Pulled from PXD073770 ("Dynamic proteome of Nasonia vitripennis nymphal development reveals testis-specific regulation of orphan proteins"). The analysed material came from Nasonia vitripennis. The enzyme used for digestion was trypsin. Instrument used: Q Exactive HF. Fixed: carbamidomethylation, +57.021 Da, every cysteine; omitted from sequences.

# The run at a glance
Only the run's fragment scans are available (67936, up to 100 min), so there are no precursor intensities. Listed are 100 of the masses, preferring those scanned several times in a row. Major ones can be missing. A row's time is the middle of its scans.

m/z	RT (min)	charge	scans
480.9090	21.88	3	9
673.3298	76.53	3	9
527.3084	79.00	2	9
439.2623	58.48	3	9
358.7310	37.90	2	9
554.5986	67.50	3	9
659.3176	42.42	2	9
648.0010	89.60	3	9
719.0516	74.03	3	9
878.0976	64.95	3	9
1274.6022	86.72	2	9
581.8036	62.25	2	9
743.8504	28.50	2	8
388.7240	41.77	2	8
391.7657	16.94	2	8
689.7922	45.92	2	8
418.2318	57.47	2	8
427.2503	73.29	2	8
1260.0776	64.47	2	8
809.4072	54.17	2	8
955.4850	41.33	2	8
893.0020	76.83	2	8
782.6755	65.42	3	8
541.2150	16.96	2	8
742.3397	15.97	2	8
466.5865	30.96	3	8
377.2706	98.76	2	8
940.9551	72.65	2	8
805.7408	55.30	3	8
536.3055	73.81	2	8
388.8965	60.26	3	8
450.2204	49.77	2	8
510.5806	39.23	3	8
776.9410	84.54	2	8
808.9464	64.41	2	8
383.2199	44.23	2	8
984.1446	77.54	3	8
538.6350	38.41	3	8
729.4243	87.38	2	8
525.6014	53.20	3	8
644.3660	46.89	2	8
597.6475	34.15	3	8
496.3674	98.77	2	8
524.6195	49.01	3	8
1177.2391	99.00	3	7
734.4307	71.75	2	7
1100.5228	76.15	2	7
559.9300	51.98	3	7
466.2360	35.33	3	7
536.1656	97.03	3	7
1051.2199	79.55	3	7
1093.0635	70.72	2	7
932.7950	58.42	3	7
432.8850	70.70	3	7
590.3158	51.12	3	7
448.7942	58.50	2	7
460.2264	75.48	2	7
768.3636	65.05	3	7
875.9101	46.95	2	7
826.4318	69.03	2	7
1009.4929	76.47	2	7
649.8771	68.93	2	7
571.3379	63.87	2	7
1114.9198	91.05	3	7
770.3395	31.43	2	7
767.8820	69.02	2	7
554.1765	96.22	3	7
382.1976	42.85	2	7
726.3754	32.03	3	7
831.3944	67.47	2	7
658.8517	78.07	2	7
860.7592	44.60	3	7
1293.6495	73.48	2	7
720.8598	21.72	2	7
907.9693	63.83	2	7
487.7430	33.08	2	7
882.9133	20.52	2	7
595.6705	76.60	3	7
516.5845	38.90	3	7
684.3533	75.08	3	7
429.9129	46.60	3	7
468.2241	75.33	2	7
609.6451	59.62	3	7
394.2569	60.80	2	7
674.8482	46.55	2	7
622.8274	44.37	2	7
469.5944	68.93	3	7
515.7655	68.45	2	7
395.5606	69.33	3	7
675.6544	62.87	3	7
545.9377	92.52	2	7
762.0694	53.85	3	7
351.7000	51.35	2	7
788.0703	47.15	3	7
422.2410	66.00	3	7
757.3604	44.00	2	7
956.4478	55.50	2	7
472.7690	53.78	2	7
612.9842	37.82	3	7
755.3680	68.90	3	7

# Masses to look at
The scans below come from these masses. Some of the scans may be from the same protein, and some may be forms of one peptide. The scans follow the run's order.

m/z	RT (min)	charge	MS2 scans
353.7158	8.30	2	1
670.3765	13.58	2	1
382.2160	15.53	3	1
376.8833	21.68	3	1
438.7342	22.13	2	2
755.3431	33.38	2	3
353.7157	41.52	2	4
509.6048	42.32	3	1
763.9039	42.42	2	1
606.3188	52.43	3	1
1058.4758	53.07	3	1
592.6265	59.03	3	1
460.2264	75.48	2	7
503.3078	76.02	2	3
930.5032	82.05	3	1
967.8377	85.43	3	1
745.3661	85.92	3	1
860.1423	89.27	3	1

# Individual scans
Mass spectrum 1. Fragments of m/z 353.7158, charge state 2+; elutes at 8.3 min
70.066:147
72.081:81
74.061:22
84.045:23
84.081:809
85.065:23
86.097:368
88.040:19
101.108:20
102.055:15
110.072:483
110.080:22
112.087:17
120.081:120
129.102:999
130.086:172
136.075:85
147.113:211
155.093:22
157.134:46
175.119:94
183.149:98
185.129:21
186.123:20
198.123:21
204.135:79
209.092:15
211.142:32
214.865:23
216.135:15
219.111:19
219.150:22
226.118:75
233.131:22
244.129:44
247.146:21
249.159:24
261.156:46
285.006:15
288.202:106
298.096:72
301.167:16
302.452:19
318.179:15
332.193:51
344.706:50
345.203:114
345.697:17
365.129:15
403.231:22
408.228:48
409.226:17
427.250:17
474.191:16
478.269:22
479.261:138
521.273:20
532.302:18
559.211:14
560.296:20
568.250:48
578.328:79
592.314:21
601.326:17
Labelled peaks:
72.081: Imm-V
84.081: Imm-K-NH3
101.108: a1
120.081: Imm-F
129.102: y1-H2O
130.086: y1-NH3
147.113: y1
186.123: b2
204.135: y2
261.156: y5²⁺
344.706: p-H2O²⁺
345.203: p-NH3²⁺
578.328: y6
Shortlist:
  KGVAFGK: probable, 90%

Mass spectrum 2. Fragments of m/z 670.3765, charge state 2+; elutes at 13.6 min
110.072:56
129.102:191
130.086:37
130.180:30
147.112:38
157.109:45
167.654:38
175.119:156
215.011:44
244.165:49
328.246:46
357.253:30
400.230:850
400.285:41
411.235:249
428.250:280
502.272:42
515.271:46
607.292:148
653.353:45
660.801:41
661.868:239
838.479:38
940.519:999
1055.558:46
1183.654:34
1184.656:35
Labelled peaks:
157.109: y1-H2O
175.119: y1
400.230: b3
411.235: b7-NH3²⁺
502.272: y4
661.868: p-NH3²⁺
838.479: b7
940.519: y8
1055.558: y9
1183.654: y10
1184.656: y10 M+1
Shortlist:
  RKDPLVEQQAR: confident, 99%

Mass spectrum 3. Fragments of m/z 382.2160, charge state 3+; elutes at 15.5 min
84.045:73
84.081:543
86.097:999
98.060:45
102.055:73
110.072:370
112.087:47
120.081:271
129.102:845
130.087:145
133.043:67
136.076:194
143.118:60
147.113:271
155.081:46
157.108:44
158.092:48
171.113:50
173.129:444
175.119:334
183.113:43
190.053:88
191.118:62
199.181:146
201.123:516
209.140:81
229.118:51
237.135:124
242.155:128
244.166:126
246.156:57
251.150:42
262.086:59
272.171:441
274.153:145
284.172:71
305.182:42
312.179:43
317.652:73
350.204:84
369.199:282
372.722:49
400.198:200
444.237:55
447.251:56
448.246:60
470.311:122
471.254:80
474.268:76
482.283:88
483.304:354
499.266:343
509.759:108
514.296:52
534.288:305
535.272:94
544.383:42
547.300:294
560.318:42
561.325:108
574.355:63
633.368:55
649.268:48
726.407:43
Labelled peaks:
84.081: Imm-K-NH3
110.072: Imm-H
112.087: Imm-R-NH3
136.076: Imm-Y
157.108: y1-H2O
158.092: y1-NH3
175.119: y1
209.140: a2
237.135: b2
242.155: y4-CH4SO²⁺
274.153: y4²⁺
400.198: b3
483.304: y4-CH4SO
499.266: b4
547.300: y4
Shortlist:
  HVYVVPM[+15.9949]KR: confident, 99%

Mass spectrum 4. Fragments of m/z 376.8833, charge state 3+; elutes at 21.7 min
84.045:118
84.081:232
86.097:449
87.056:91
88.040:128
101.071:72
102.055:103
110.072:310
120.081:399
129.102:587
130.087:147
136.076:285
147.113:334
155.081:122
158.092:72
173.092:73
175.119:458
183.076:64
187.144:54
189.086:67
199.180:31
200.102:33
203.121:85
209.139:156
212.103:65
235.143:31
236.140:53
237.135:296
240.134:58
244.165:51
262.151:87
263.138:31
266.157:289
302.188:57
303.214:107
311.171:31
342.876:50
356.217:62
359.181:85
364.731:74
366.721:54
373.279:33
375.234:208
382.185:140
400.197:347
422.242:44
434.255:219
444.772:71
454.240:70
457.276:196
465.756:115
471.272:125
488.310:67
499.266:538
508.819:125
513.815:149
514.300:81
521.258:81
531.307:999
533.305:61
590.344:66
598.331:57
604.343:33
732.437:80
Relative to scan 3, the neutral mass is about 16.00 Da lighter. Shared peaks include that scan's b2, b3, b4 and y1. Shifted by that mass, divided by the ion's charge: scan 3's y4 to 531.307, y4²⁺ to 266.157.
Labelled peaks:
84.081: Imm-K-NH3
110.072: Imm-H
136.076: Imm-Y
158.092: y1-NH3
175.119: y1
209.139: a2
235.143: internal VY-CO
237.135: b2
263.138: internal VY
266.157: y4²⁺
303.214: y2
382.185: b3-H2O
400.197: b3
434.255: y3
471.272: a4
499.266: b4
531.307: y4
598.331: b5
Shortlist:
  HVYVVPMKR: confident, 99%

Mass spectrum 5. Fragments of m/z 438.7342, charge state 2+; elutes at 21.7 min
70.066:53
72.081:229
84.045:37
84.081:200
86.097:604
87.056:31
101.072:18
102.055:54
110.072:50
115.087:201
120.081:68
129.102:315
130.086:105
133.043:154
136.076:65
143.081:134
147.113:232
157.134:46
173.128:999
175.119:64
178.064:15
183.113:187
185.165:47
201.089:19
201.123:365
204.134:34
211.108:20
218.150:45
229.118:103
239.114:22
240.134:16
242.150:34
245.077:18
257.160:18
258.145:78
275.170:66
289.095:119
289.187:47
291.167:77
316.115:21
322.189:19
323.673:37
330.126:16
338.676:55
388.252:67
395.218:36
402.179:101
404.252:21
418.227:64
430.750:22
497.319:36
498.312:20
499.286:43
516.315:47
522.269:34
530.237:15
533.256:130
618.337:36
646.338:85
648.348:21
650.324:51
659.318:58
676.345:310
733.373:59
Labelled peaks:
84.045: Imm-Q-NH3
84.081: Imm-K-NH3
86.097: Imm-L/I
101.072: Imm-Q
129.102: y1-H2O
130.086: y1-NH3
133.043: Imm-C(cam)
147.113: y1
173.128: a2
183.113: b2-H2O
201.123: b2
242.150: internal QL
257.160: y2-H2O
258.145: y2-NH3
275.170: y2
289.095: internal CQ
338.676: y5²⁺
388.252: y3
395.218: y6²⁺
402.179: internal LCQ
499.286: y4-NH3
516.315: y4
530.237: internal CQLQ
659.318: y5-NH3
676.345: y5
Shortlist:
  SLCQLQK: confident, 99%
Apparently also in the isolation window: EVLDEAAK/2 at m/z 437.73, with y2 218.150, b2 229.118, y3 289.187, y4 418.227, y5 533.256, y6 646.338

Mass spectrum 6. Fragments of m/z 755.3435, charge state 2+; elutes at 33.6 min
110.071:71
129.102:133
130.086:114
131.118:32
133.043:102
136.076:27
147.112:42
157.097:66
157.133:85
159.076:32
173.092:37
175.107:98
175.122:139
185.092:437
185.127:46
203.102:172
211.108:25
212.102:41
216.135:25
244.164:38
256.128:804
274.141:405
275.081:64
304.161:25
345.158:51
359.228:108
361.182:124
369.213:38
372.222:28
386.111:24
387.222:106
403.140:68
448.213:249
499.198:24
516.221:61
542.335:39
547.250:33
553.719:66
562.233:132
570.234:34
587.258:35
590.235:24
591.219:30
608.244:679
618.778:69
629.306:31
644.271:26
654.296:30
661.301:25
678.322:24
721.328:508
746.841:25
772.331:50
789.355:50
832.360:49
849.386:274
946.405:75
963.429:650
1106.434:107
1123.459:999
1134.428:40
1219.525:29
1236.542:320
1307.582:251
Labelled peaks:
133.043: Imm-C(cam)
157.133: internal AL-CO
173.092: internal TA
175.107: a2
185.092: b2-H2O
185.127: internal AL
203.102: b2
256.128: b3-H2O
274.141: b3
275.081: internal CN
304.161: y2
345.158: internal ALC
359.228: a4
361.182: y3
369.213: b4-H2O
387.222: b4
403.140: internal CNQ
448.213: y4
516.221: internal LCNQ
547.250: b5
553.719: y9-NH3²⁺
562.233: y9²⁺
590.235: y5-H2O
591.219: y5-NH3
608.244: y5
618.778: y10²⁺
644.271: b6-NH3
654.296: y11²⁺
661.301: b6
721.328: y6
772.331: b7-NH3
789.355: b7
832.360: y7-NH3
849.386: y7
946.405: y8-NH3
963.429: y8
1106.434: y9-NH3
1123.459: y9
1219.525: y10-NH3
1236.542: y10
1307.582: y11
Shortlist:
  TTALCNQICSGER: confident, 99%

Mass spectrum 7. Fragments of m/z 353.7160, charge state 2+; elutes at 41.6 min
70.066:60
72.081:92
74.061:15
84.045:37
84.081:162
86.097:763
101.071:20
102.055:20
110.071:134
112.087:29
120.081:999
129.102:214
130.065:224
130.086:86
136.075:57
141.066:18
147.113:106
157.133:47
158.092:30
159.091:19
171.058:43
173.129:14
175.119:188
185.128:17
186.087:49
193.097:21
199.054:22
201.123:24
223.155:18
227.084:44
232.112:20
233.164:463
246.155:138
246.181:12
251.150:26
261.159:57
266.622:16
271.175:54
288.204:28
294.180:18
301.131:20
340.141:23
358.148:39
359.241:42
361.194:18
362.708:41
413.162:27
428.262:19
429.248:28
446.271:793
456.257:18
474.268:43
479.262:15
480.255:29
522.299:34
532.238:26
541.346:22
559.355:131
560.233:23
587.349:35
Labelled peaks:
72.081: Imm-V
84.081: Imm-K-NH3
120.081: Imm-F
129.102: y1-H2O
130.086: y1-NH3
147.113: y1
261.159: y5²⁺
Shortlist:
  KGVAFGK: likely, 65%
  anything else: unlikely, 35%

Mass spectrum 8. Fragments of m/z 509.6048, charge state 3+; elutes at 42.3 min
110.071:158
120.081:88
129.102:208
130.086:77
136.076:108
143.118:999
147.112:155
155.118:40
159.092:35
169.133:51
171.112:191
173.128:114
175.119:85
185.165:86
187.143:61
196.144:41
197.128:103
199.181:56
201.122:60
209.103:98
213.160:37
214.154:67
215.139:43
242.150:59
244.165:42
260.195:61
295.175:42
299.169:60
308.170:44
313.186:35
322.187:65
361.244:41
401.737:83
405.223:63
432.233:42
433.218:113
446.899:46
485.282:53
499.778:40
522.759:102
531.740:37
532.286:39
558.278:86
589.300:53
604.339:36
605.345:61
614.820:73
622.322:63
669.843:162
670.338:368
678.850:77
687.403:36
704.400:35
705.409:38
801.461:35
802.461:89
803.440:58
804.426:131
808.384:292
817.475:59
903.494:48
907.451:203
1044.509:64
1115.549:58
Labelled peaks:
110.071: Imm-H
129.102: y1-H2O
130.086: y1-NH3
143.118: a2
147.112: y1
171.112: b2
187.143: internal TL-CO
197.128: internal TL-H2O
209.103: internal AH
214.154: internal IQ-CO
215.139: internal TL
242.150: internal IQ
260.195: y2
299.169: b3
308.170: internal AHV
313.186: internal QLA
322.187: internal LAH
361.244: y3
522.759: y9²⁺
558.278: y10²⁺
614.820: y11²⁺
622.322: y5
669.843: y12-H2O²⁺
670.338: y12-NH3²⁺
678.850: y12²⁺
808.384: y7
907.451: y8
1044.509: y9
1115.549: y10
Shortlist:
  GIQLAHVGECTTLK: confident, 99%

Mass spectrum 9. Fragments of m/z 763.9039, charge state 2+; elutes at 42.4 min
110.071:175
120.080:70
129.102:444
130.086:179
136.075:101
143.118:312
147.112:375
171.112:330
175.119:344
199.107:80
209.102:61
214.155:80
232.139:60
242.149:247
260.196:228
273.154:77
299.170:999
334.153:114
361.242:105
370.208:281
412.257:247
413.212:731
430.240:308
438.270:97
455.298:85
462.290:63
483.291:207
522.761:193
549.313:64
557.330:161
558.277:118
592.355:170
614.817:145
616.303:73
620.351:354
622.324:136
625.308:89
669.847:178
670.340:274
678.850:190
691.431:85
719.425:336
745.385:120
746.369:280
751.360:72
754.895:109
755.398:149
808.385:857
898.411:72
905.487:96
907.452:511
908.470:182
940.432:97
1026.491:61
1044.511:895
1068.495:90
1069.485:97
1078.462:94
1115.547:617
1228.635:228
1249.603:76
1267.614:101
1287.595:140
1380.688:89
The same neutral mass as scan 8, in a different charge state and at about the same time. Recurring here: scan 8's y7, y8, y9, y9²⁺, y10, y10²⁺, y11²⁺ and y12²⁺.
Labelled peaks:
110.071: Imm-H
129.102: y1-H2O
130.086: y1-NH3
143.118: a2
147.112: y1
171.112: b2
209.102: internal AH
214.155: internal IQ-CO
242.149: internal IQ
260.196: y2
299.170: b3
361.242: y3
412.257: b4
455.298: a5
462.290: y4
483.291: b5
522.761: y9²⁺
558.277: y10²⁺
592.355: a6
614.817: y11²⁺
620.351: b6
622.324: y5
625.308: b12-H2O²⁺
669.847: y12-H2O²⁺
670.340: y12-NH3²⁺
678.850: y12²⁺
719.425: b7
751.360: y6
754.895: p-H2O²⁺
755.398: p-H2O²⁺ M+1
808.385: y7
905.487: b9
907.452: y8
1026.491: y9-H2O
1044.511: y9
1115.547: y10
1228.635: y11
1249.603: b12-H2O
1267.614: b12
1380.688: b13
Shortlist:
  GIQLAHVGECTTLK: confident, 99%

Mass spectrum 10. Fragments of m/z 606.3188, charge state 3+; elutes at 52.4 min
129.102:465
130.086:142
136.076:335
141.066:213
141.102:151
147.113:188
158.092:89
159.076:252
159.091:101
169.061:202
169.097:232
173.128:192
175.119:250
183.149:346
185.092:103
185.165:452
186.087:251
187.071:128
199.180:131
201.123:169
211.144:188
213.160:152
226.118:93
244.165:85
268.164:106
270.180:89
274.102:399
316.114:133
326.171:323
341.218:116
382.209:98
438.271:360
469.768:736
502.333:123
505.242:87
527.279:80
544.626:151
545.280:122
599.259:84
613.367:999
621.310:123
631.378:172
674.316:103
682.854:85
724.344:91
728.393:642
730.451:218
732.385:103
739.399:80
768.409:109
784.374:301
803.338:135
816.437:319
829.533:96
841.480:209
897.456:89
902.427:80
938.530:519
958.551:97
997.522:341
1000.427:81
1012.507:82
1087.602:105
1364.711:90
Labelled peaks:
129.102: y1-H2O
130.086: y1-NH3
136.076: Imm-Y
147.113: y1
158.092: a2
169.061: b2-NH3
186.087: b2
268.164: internal PAV
382.209: internal NPAV
502.333: y4
544.626: y14³⁺
613.367: y5-H2O
631.378: y5
674.316: internal PAVNYE
682.854: y11²⁺
730.451: y6
732.385: y12²⁺
816.437: y14²⁺
958.551: y8
1087.602: y9
1364.711: y11
Shortlist:
  ANPAVNYEEVVELNKK: confident, 99%

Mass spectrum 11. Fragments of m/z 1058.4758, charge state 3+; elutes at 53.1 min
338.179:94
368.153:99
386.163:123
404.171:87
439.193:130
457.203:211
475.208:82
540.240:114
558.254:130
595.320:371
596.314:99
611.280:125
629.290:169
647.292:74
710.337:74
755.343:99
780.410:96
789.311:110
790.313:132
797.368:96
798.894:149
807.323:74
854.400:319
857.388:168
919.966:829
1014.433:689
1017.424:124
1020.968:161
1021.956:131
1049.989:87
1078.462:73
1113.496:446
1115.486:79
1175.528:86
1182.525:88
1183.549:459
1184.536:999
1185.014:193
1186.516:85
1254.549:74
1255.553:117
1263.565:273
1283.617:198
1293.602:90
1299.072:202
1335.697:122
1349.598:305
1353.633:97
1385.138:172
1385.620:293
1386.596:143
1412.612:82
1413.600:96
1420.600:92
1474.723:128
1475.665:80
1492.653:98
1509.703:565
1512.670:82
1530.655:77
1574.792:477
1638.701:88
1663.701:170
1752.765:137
Labelled peaks:
338.179: y2
386.163: b5-H2O
404.171: b5
457.203: b6-H2O
475.208: b6
558.254: b7-H2O
595.320: y5
629.290: b8-H2O
647.292: b8
710.337: y6
755.343: y14²⁺
789.311: b9-H2O
790.313: b9-H2O M+1
797.368: y7
807.323: b9
854.400: y8
1014.433: y9
1020.968: y18²⁺
1021.956: b20-NH3²⁺
1078.462: y19²⁺
1113.496: y10
1183.549: y21²⁺
1184.536: y11
1254.549: y22-H2O²⁺
1263.565: y22²⁺
1283.617: y12
1299.072: y23²⁺
1349.598: y24²⁺
1385.138: y25²⁺
1420.600: b14
1492.653: y28²⁺
1509.703: y14
1663.701: b16
1752.765: y16
Shortlist:
  TSGSAATACPLDCKNEPEVAVCGSDGSIYR at M+1: confident, 99%

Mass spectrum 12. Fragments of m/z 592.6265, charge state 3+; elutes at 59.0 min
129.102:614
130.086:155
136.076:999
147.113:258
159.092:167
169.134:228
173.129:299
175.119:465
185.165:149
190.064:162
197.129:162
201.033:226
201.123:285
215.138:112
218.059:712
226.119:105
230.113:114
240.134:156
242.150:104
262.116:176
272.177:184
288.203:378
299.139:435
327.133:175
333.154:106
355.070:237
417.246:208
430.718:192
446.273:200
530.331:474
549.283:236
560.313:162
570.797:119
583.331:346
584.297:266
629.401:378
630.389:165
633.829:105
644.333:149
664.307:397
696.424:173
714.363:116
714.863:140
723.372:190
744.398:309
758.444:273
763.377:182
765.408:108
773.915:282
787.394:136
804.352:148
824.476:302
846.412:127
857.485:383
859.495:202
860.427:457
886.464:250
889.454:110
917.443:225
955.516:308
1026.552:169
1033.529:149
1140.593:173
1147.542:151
Labelled peaks:
175.119: y1
190.064: a2
218.059: b2
288.203: y2
333.154: internal FNA
446.273: y4
570.797: y10²⁺
583.331: y5
644.333: y11²⁺
714.363: y13-H2O²⁺
714.863: y13-NH3²⁺
723.372: y13²⁺
824.476: y7
955.516: y8
1026.552: y9
1140.593: y10
Shortlist:
  GCIGTFNAMQLHTGLR: confident, 99%
Apparently also in the isolation window: YKYGYEIPVDTLCR/3 at m/z 592.96, with y4 549.283, y5 664.307, y6 763.377, b6 804.352, y7 860.427, b7 917.443

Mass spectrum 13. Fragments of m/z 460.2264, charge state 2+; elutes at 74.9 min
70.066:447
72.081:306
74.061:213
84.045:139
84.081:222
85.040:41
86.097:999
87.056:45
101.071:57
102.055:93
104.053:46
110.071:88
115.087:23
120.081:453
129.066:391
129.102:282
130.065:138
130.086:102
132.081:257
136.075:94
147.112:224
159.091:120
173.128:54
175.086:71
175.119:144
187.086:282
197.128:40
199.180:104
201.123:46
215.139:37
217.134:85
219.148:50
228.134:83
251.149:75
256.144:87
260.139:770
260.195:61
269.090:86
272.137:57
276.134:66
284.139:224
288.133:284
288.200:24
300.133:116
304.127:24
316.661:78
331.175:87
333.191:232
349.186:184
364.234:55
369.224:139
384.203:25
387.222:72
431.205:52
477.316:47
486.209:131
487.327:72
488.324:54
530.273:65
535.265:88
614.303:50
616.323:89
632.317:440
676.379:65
Labelled peaks: no ion series assigned
Shortlist: no peptide assigned

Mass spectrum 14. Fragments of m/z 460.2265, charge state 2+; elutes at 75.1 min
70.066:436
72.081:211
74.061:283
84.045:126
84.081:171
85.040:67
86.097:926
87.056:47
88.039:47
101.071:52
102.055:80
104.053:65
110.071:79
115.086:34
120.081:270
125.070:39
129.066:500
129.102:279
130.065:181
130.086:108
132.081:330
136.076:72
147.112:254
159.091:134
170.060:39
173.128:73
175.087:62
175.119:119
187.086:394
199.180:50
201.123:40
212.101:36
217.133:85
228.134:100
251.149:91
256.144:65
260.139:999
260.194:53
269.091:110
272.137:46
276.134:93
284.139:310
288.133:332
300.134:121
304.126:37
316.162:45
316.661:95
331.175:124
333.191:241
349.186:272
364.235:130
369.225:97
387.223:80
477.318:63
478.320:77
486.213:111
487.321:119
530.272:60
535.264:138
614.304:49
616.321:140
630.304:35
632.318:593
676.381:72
Labelled peaks: no ion series assigned
Shortlist: no peptide assigned

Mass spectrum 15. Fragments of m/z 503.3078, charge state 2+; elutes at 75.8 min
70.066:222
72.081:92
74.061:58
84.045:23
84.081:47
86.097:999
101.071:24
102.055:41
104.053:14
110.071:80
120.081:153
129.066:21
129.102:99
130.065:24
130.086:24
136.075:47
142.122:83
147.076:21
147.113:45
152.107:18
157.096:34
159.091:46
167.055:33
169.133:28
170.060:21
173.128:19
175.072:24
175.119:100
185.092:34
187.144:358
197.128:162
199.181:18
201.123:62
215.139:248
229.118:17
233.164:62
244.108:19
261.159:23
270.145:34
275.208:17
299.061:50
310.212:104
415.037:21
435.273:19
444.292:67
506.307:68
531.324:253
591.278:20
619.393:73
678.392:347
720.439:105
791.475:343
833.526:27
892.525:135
Labelled peaks:
72.081: Imm-V
74.061: Imm-T
86.097: Imm-L/I
120.081: Imm-F
175.119: y1
187.144: a2
197.128: b2-H2O
215.139: b2
233.164: internal LF-CO
261.159: internal LF
310.212: b3-H2O
444.292: y4
531.324: y5
678.392: y6
791.475: y7
892.525: y8
Shortlist:
  ITLFSGLVR: confident, 99%
Apparently also in the isolation window: SSLTLALFR/2 at m/z 504.30, with b2 175.072, y3 435.273, y4 506.307, y5 619.393, y6 720.439, y7 833.526

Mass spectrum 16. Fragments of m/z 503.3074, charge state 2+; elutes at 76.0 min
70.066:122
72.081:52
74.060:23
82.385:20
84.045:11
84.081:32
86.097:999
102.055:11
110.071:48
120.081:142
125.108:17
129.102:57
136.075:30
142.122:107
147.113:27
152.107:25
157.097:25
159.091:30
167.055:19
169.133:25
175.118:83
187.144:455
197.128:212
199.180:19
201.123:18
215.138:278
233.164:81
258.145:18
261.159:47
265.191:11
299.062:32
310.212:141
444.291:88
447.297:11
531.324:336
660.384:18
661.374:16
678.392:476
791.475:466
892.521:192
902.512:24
The same precursor as scan 15 and at about the same time. Recurring here: that scan's b2, y1, y4, y5, y6, y7 and y8.
Labelled peaks:
72.081: Imm-V
74.060: Imm-T
86.097: Imm-L/I
120.081: Imm-F
175.118: y1
187.144: a2
197.128: b2-H2O
215.138: b2
233.164: internal LF-CO
258.145: internal SGL
261.159: internal LF
310.212: b3-H2O
444.291: y4
531.324: y5
660.384: y6-H2O
678.392: y6
791.475: y7
892.521: y8
Shortlist:
  ITLFSGLVR: confident, 99%

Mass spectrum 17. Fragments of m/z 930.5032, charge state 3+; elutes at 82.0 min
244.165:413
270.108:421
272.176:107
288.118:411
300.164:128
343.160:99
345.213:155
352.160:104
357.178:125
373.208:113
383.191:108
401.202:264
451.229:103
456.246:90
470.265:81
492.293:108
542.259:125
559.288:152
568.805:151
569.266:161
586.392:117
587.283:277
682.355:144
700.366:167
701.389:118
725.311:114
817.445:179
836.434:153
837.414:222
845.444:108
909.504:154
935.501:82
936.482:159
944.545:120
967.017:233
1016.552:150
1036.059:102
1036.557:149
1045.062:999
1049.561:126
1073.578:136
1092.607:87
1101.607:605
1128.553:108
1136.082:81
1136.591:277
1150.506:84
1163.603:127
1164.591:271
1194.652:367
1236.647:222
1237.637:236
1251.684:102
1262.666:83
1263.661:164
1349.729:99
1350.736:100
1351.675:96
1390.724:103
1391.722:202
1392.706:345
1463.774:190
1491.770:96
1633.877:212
Labelled peaks: no ion series assigned
Shortlist: unknown

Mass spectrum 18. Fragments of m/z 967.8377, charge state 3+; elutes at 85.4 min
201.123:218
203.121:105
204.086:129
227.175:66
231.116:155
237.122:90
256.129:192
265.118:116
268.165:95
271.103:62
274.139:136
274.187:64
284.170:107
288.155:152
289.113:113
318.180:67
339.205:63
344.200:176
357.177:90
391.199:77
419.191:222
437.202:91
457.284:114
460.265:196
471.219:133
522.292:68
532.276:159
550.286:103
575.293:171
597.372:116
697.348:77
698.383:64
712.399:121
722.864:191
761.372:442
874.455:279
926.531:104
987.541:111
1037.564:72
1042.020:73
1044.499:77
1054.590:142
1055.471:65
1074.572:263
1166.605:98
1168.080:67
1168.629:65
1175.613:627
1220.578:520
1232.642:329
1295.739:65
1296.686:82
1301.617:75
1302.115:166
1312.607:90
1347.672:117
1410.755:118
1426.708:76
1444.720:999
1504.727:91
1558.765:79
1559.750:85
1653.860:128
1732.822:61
Labelled peaks:
256.129: b3-H2O
268.165: internal PAV
274.139: b3
284.170: y2
339.205: internal PAVA
357.177: internal DQI
419.191: b4-H2O
437.202: b4
522.292: a5
532.276: b5-H2O
550.286: b5
597.372: y5
712.399: y6
926.531: y8
1037.564: y9-NH3
1042.020: y18²⁺
1054.590: y9
1166.605: y21-H2O²⁺
1175.613: y21²⁺
1295.739: y11
1410.755: y12
1653.860: y14
1732.822: b16
Shortlist:
  TATYLPAVATEQGWDQIQTIDSLLHK at M+2: confident, 99%

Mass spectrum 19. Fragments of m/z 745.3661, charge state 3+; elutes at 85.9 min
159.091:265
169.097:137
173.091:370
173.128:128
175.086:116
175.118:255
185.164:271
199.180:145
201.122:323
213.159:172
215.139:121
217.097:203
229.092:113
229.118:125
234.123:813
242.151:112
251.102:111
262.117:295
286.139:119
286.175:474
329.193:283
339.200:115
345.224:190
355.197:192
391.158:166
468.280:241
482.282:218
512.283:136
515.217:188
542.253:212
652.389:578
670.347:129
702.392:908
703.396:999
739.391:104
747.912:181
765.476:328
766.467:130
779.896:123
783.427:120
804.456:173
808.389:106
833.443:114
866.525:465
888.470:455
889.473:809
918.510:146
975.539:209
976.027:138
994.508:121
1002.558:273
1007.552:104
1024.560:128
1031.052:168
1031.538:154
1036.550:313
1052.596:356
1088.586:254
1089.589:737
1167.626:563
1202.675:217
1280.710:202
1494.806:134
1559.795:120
Labelled peaks:
159.091: Imm-W
175.118: y1
234.123: a2
262.117: b2
286.139: internal DGI
345.224: y3
391.158: b3
482.282: y4
652.389: y6
765.476: y7
779.896: y13²⁺
866.525: y8
1052.596: y9
1167.626: y10
1280.710: y11
Shortlist:
  NFEDGIDYLDWTIGLHGIR: confident, 99%
Apparently also in the isolation window: TALISLWPIYPGR/2 at m/z 743.92, with b2 173.091, b3 286.175, y3 329.193, y6 702.392, y7 888.470, y9 1088.586

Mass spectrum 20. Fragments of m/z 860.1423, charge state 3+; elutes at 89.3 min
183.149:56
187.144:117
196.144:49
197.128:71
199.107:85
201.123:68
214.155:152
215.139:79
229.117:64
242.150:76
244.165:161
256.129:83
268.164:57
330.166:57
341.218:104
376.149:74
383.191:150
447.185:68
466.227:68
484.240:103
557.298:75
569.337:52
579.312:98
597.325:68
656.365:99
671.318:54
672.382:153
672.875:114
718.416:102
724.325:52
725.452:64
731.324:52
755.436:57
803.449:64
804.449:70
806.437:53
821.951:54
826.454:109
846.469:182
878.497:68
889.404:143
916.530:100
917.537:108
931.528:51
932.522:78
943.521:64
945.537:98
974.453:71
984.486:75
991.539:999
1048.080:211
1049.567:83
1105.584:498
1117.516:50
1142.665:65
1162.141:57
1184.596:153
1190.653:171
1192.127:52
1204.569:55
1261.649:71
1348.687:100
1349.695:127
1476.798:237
Labelled peaks:
199.107: b2
256.129: b3
268.164: internal PGL
383.191: internal PGLD
466.227: b5-H2O
484.240: b5
569.337: y5
579.312: b6-H2O
597.325: b6
672.382: y12²⁺
725.452: y6
821.951: y15²⁺
826.454: y23³⁺
878.497: y16²⁺
991.539: y18²⁺
1048.080: y19²⁺
1105.584: y20²⁺
1162.141: y21²⁺
1190.653: y22²⁺
Shortlist:
  TPGLDLPELALDSVGFIDRLPSPR: probable, 90%

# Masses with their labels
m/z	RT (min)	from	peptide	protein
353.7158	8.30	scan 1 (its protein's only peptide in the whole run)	KGVAFGK	SAM domain-containing protein (A0A7M7ISM7) (rests on one peptide)
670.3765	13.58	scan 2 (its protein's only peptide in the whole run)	RKDPLVEQQAR	Large ribosomal subunit protein mL38 (A0A7M7IYD5) (rests on one peptide)
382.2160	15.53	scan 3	HVYVVPM[+15.9949]KR	Kazal-like domain-containing protein (A0A7M7HE12)
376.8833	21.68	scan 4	HVYVVPMKR	Kazal-like domain-containing protein (A0A7M7HE12)
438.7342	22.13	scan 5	SLCQLQK	Kazal-like domain-containing protein (A0A7M7HE12)
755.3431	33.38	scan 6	TTALCNQICSGER	Kazal-like domain-containing protein (A0A7M7HE12)
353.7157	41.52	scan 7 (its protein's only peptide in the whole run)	KGVAFGK (uncertain)	SAM domain-containing protein (A0A7M7ISM7), if the peptide is right (rests on one peptide)
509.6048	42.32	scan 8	GIQLAHVGECTTLK	Kazal-like domain-containing protein (A0A7M7HE12)
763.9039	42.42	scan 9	GIQLAHVGECTTLK	Kazal-like domain-containing protein (A0A7M7HE12)
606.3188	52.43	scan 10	ANPAVNYEEVVELNKK	Sulfotransferase domain-containing protein (A0A7M7GGC4)
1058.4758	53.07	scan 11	TSGSAATACPLDCKNEPEVAVCGSDGSIYR at M+1	Kazal-like domain-containing protein (A0A7M7HE12)
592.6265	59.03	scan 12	GCIGTFNAMQLHTGLR	AMMECR1 domain-containing protein (A0A7M7QBV7)
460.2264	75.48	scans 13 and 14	unknown	-
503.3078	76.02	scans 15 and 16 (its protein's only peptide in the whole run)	ITLFSGLVR	Serpin domain-containing protein (A0A7M7H6J8) (rests on one peptide)
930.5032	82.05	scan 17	unknown	-
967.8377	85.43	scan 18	TATYLPAVATEQGWDQIQTIDSLLHK at M+2	AMMECR1 domain-containing protein (A0A7M7QBV7)
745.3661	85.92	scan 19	NFEDGIDYLDWTIGLHGIR	AMMECR1 domain-containing protein (A0A7M7QBV7)
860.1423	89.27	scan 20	TPGLDLPELALDSVGFIDRLPSPR	Sulfotransferase domain-containing protein (A0A7M7GGC4)

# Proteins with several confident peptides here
- Scans 3, 4, 5, 6, 8, 9 and 11: 5 peptides of Kazal-like domain-containing protein (100118593, A0A7M7HE12). These scans cover residues 225-254, 322-335, 362-368, 385-397 and 422-430 of its 496 residues.
- Scans 10 and 20: 2 peptides of Sulfotransferase domain-containing protein (A0A7M7GGC4). These scans cover residues 112-135 and 266-281 of its 327 residues.
- Scans 12, 18 and 19: 3 peptides of AMMECR1 domain-containing protein (A0A7M7QBV7). These scans cover residues 65-80, 113-131 and 143-168 of its 209 residues.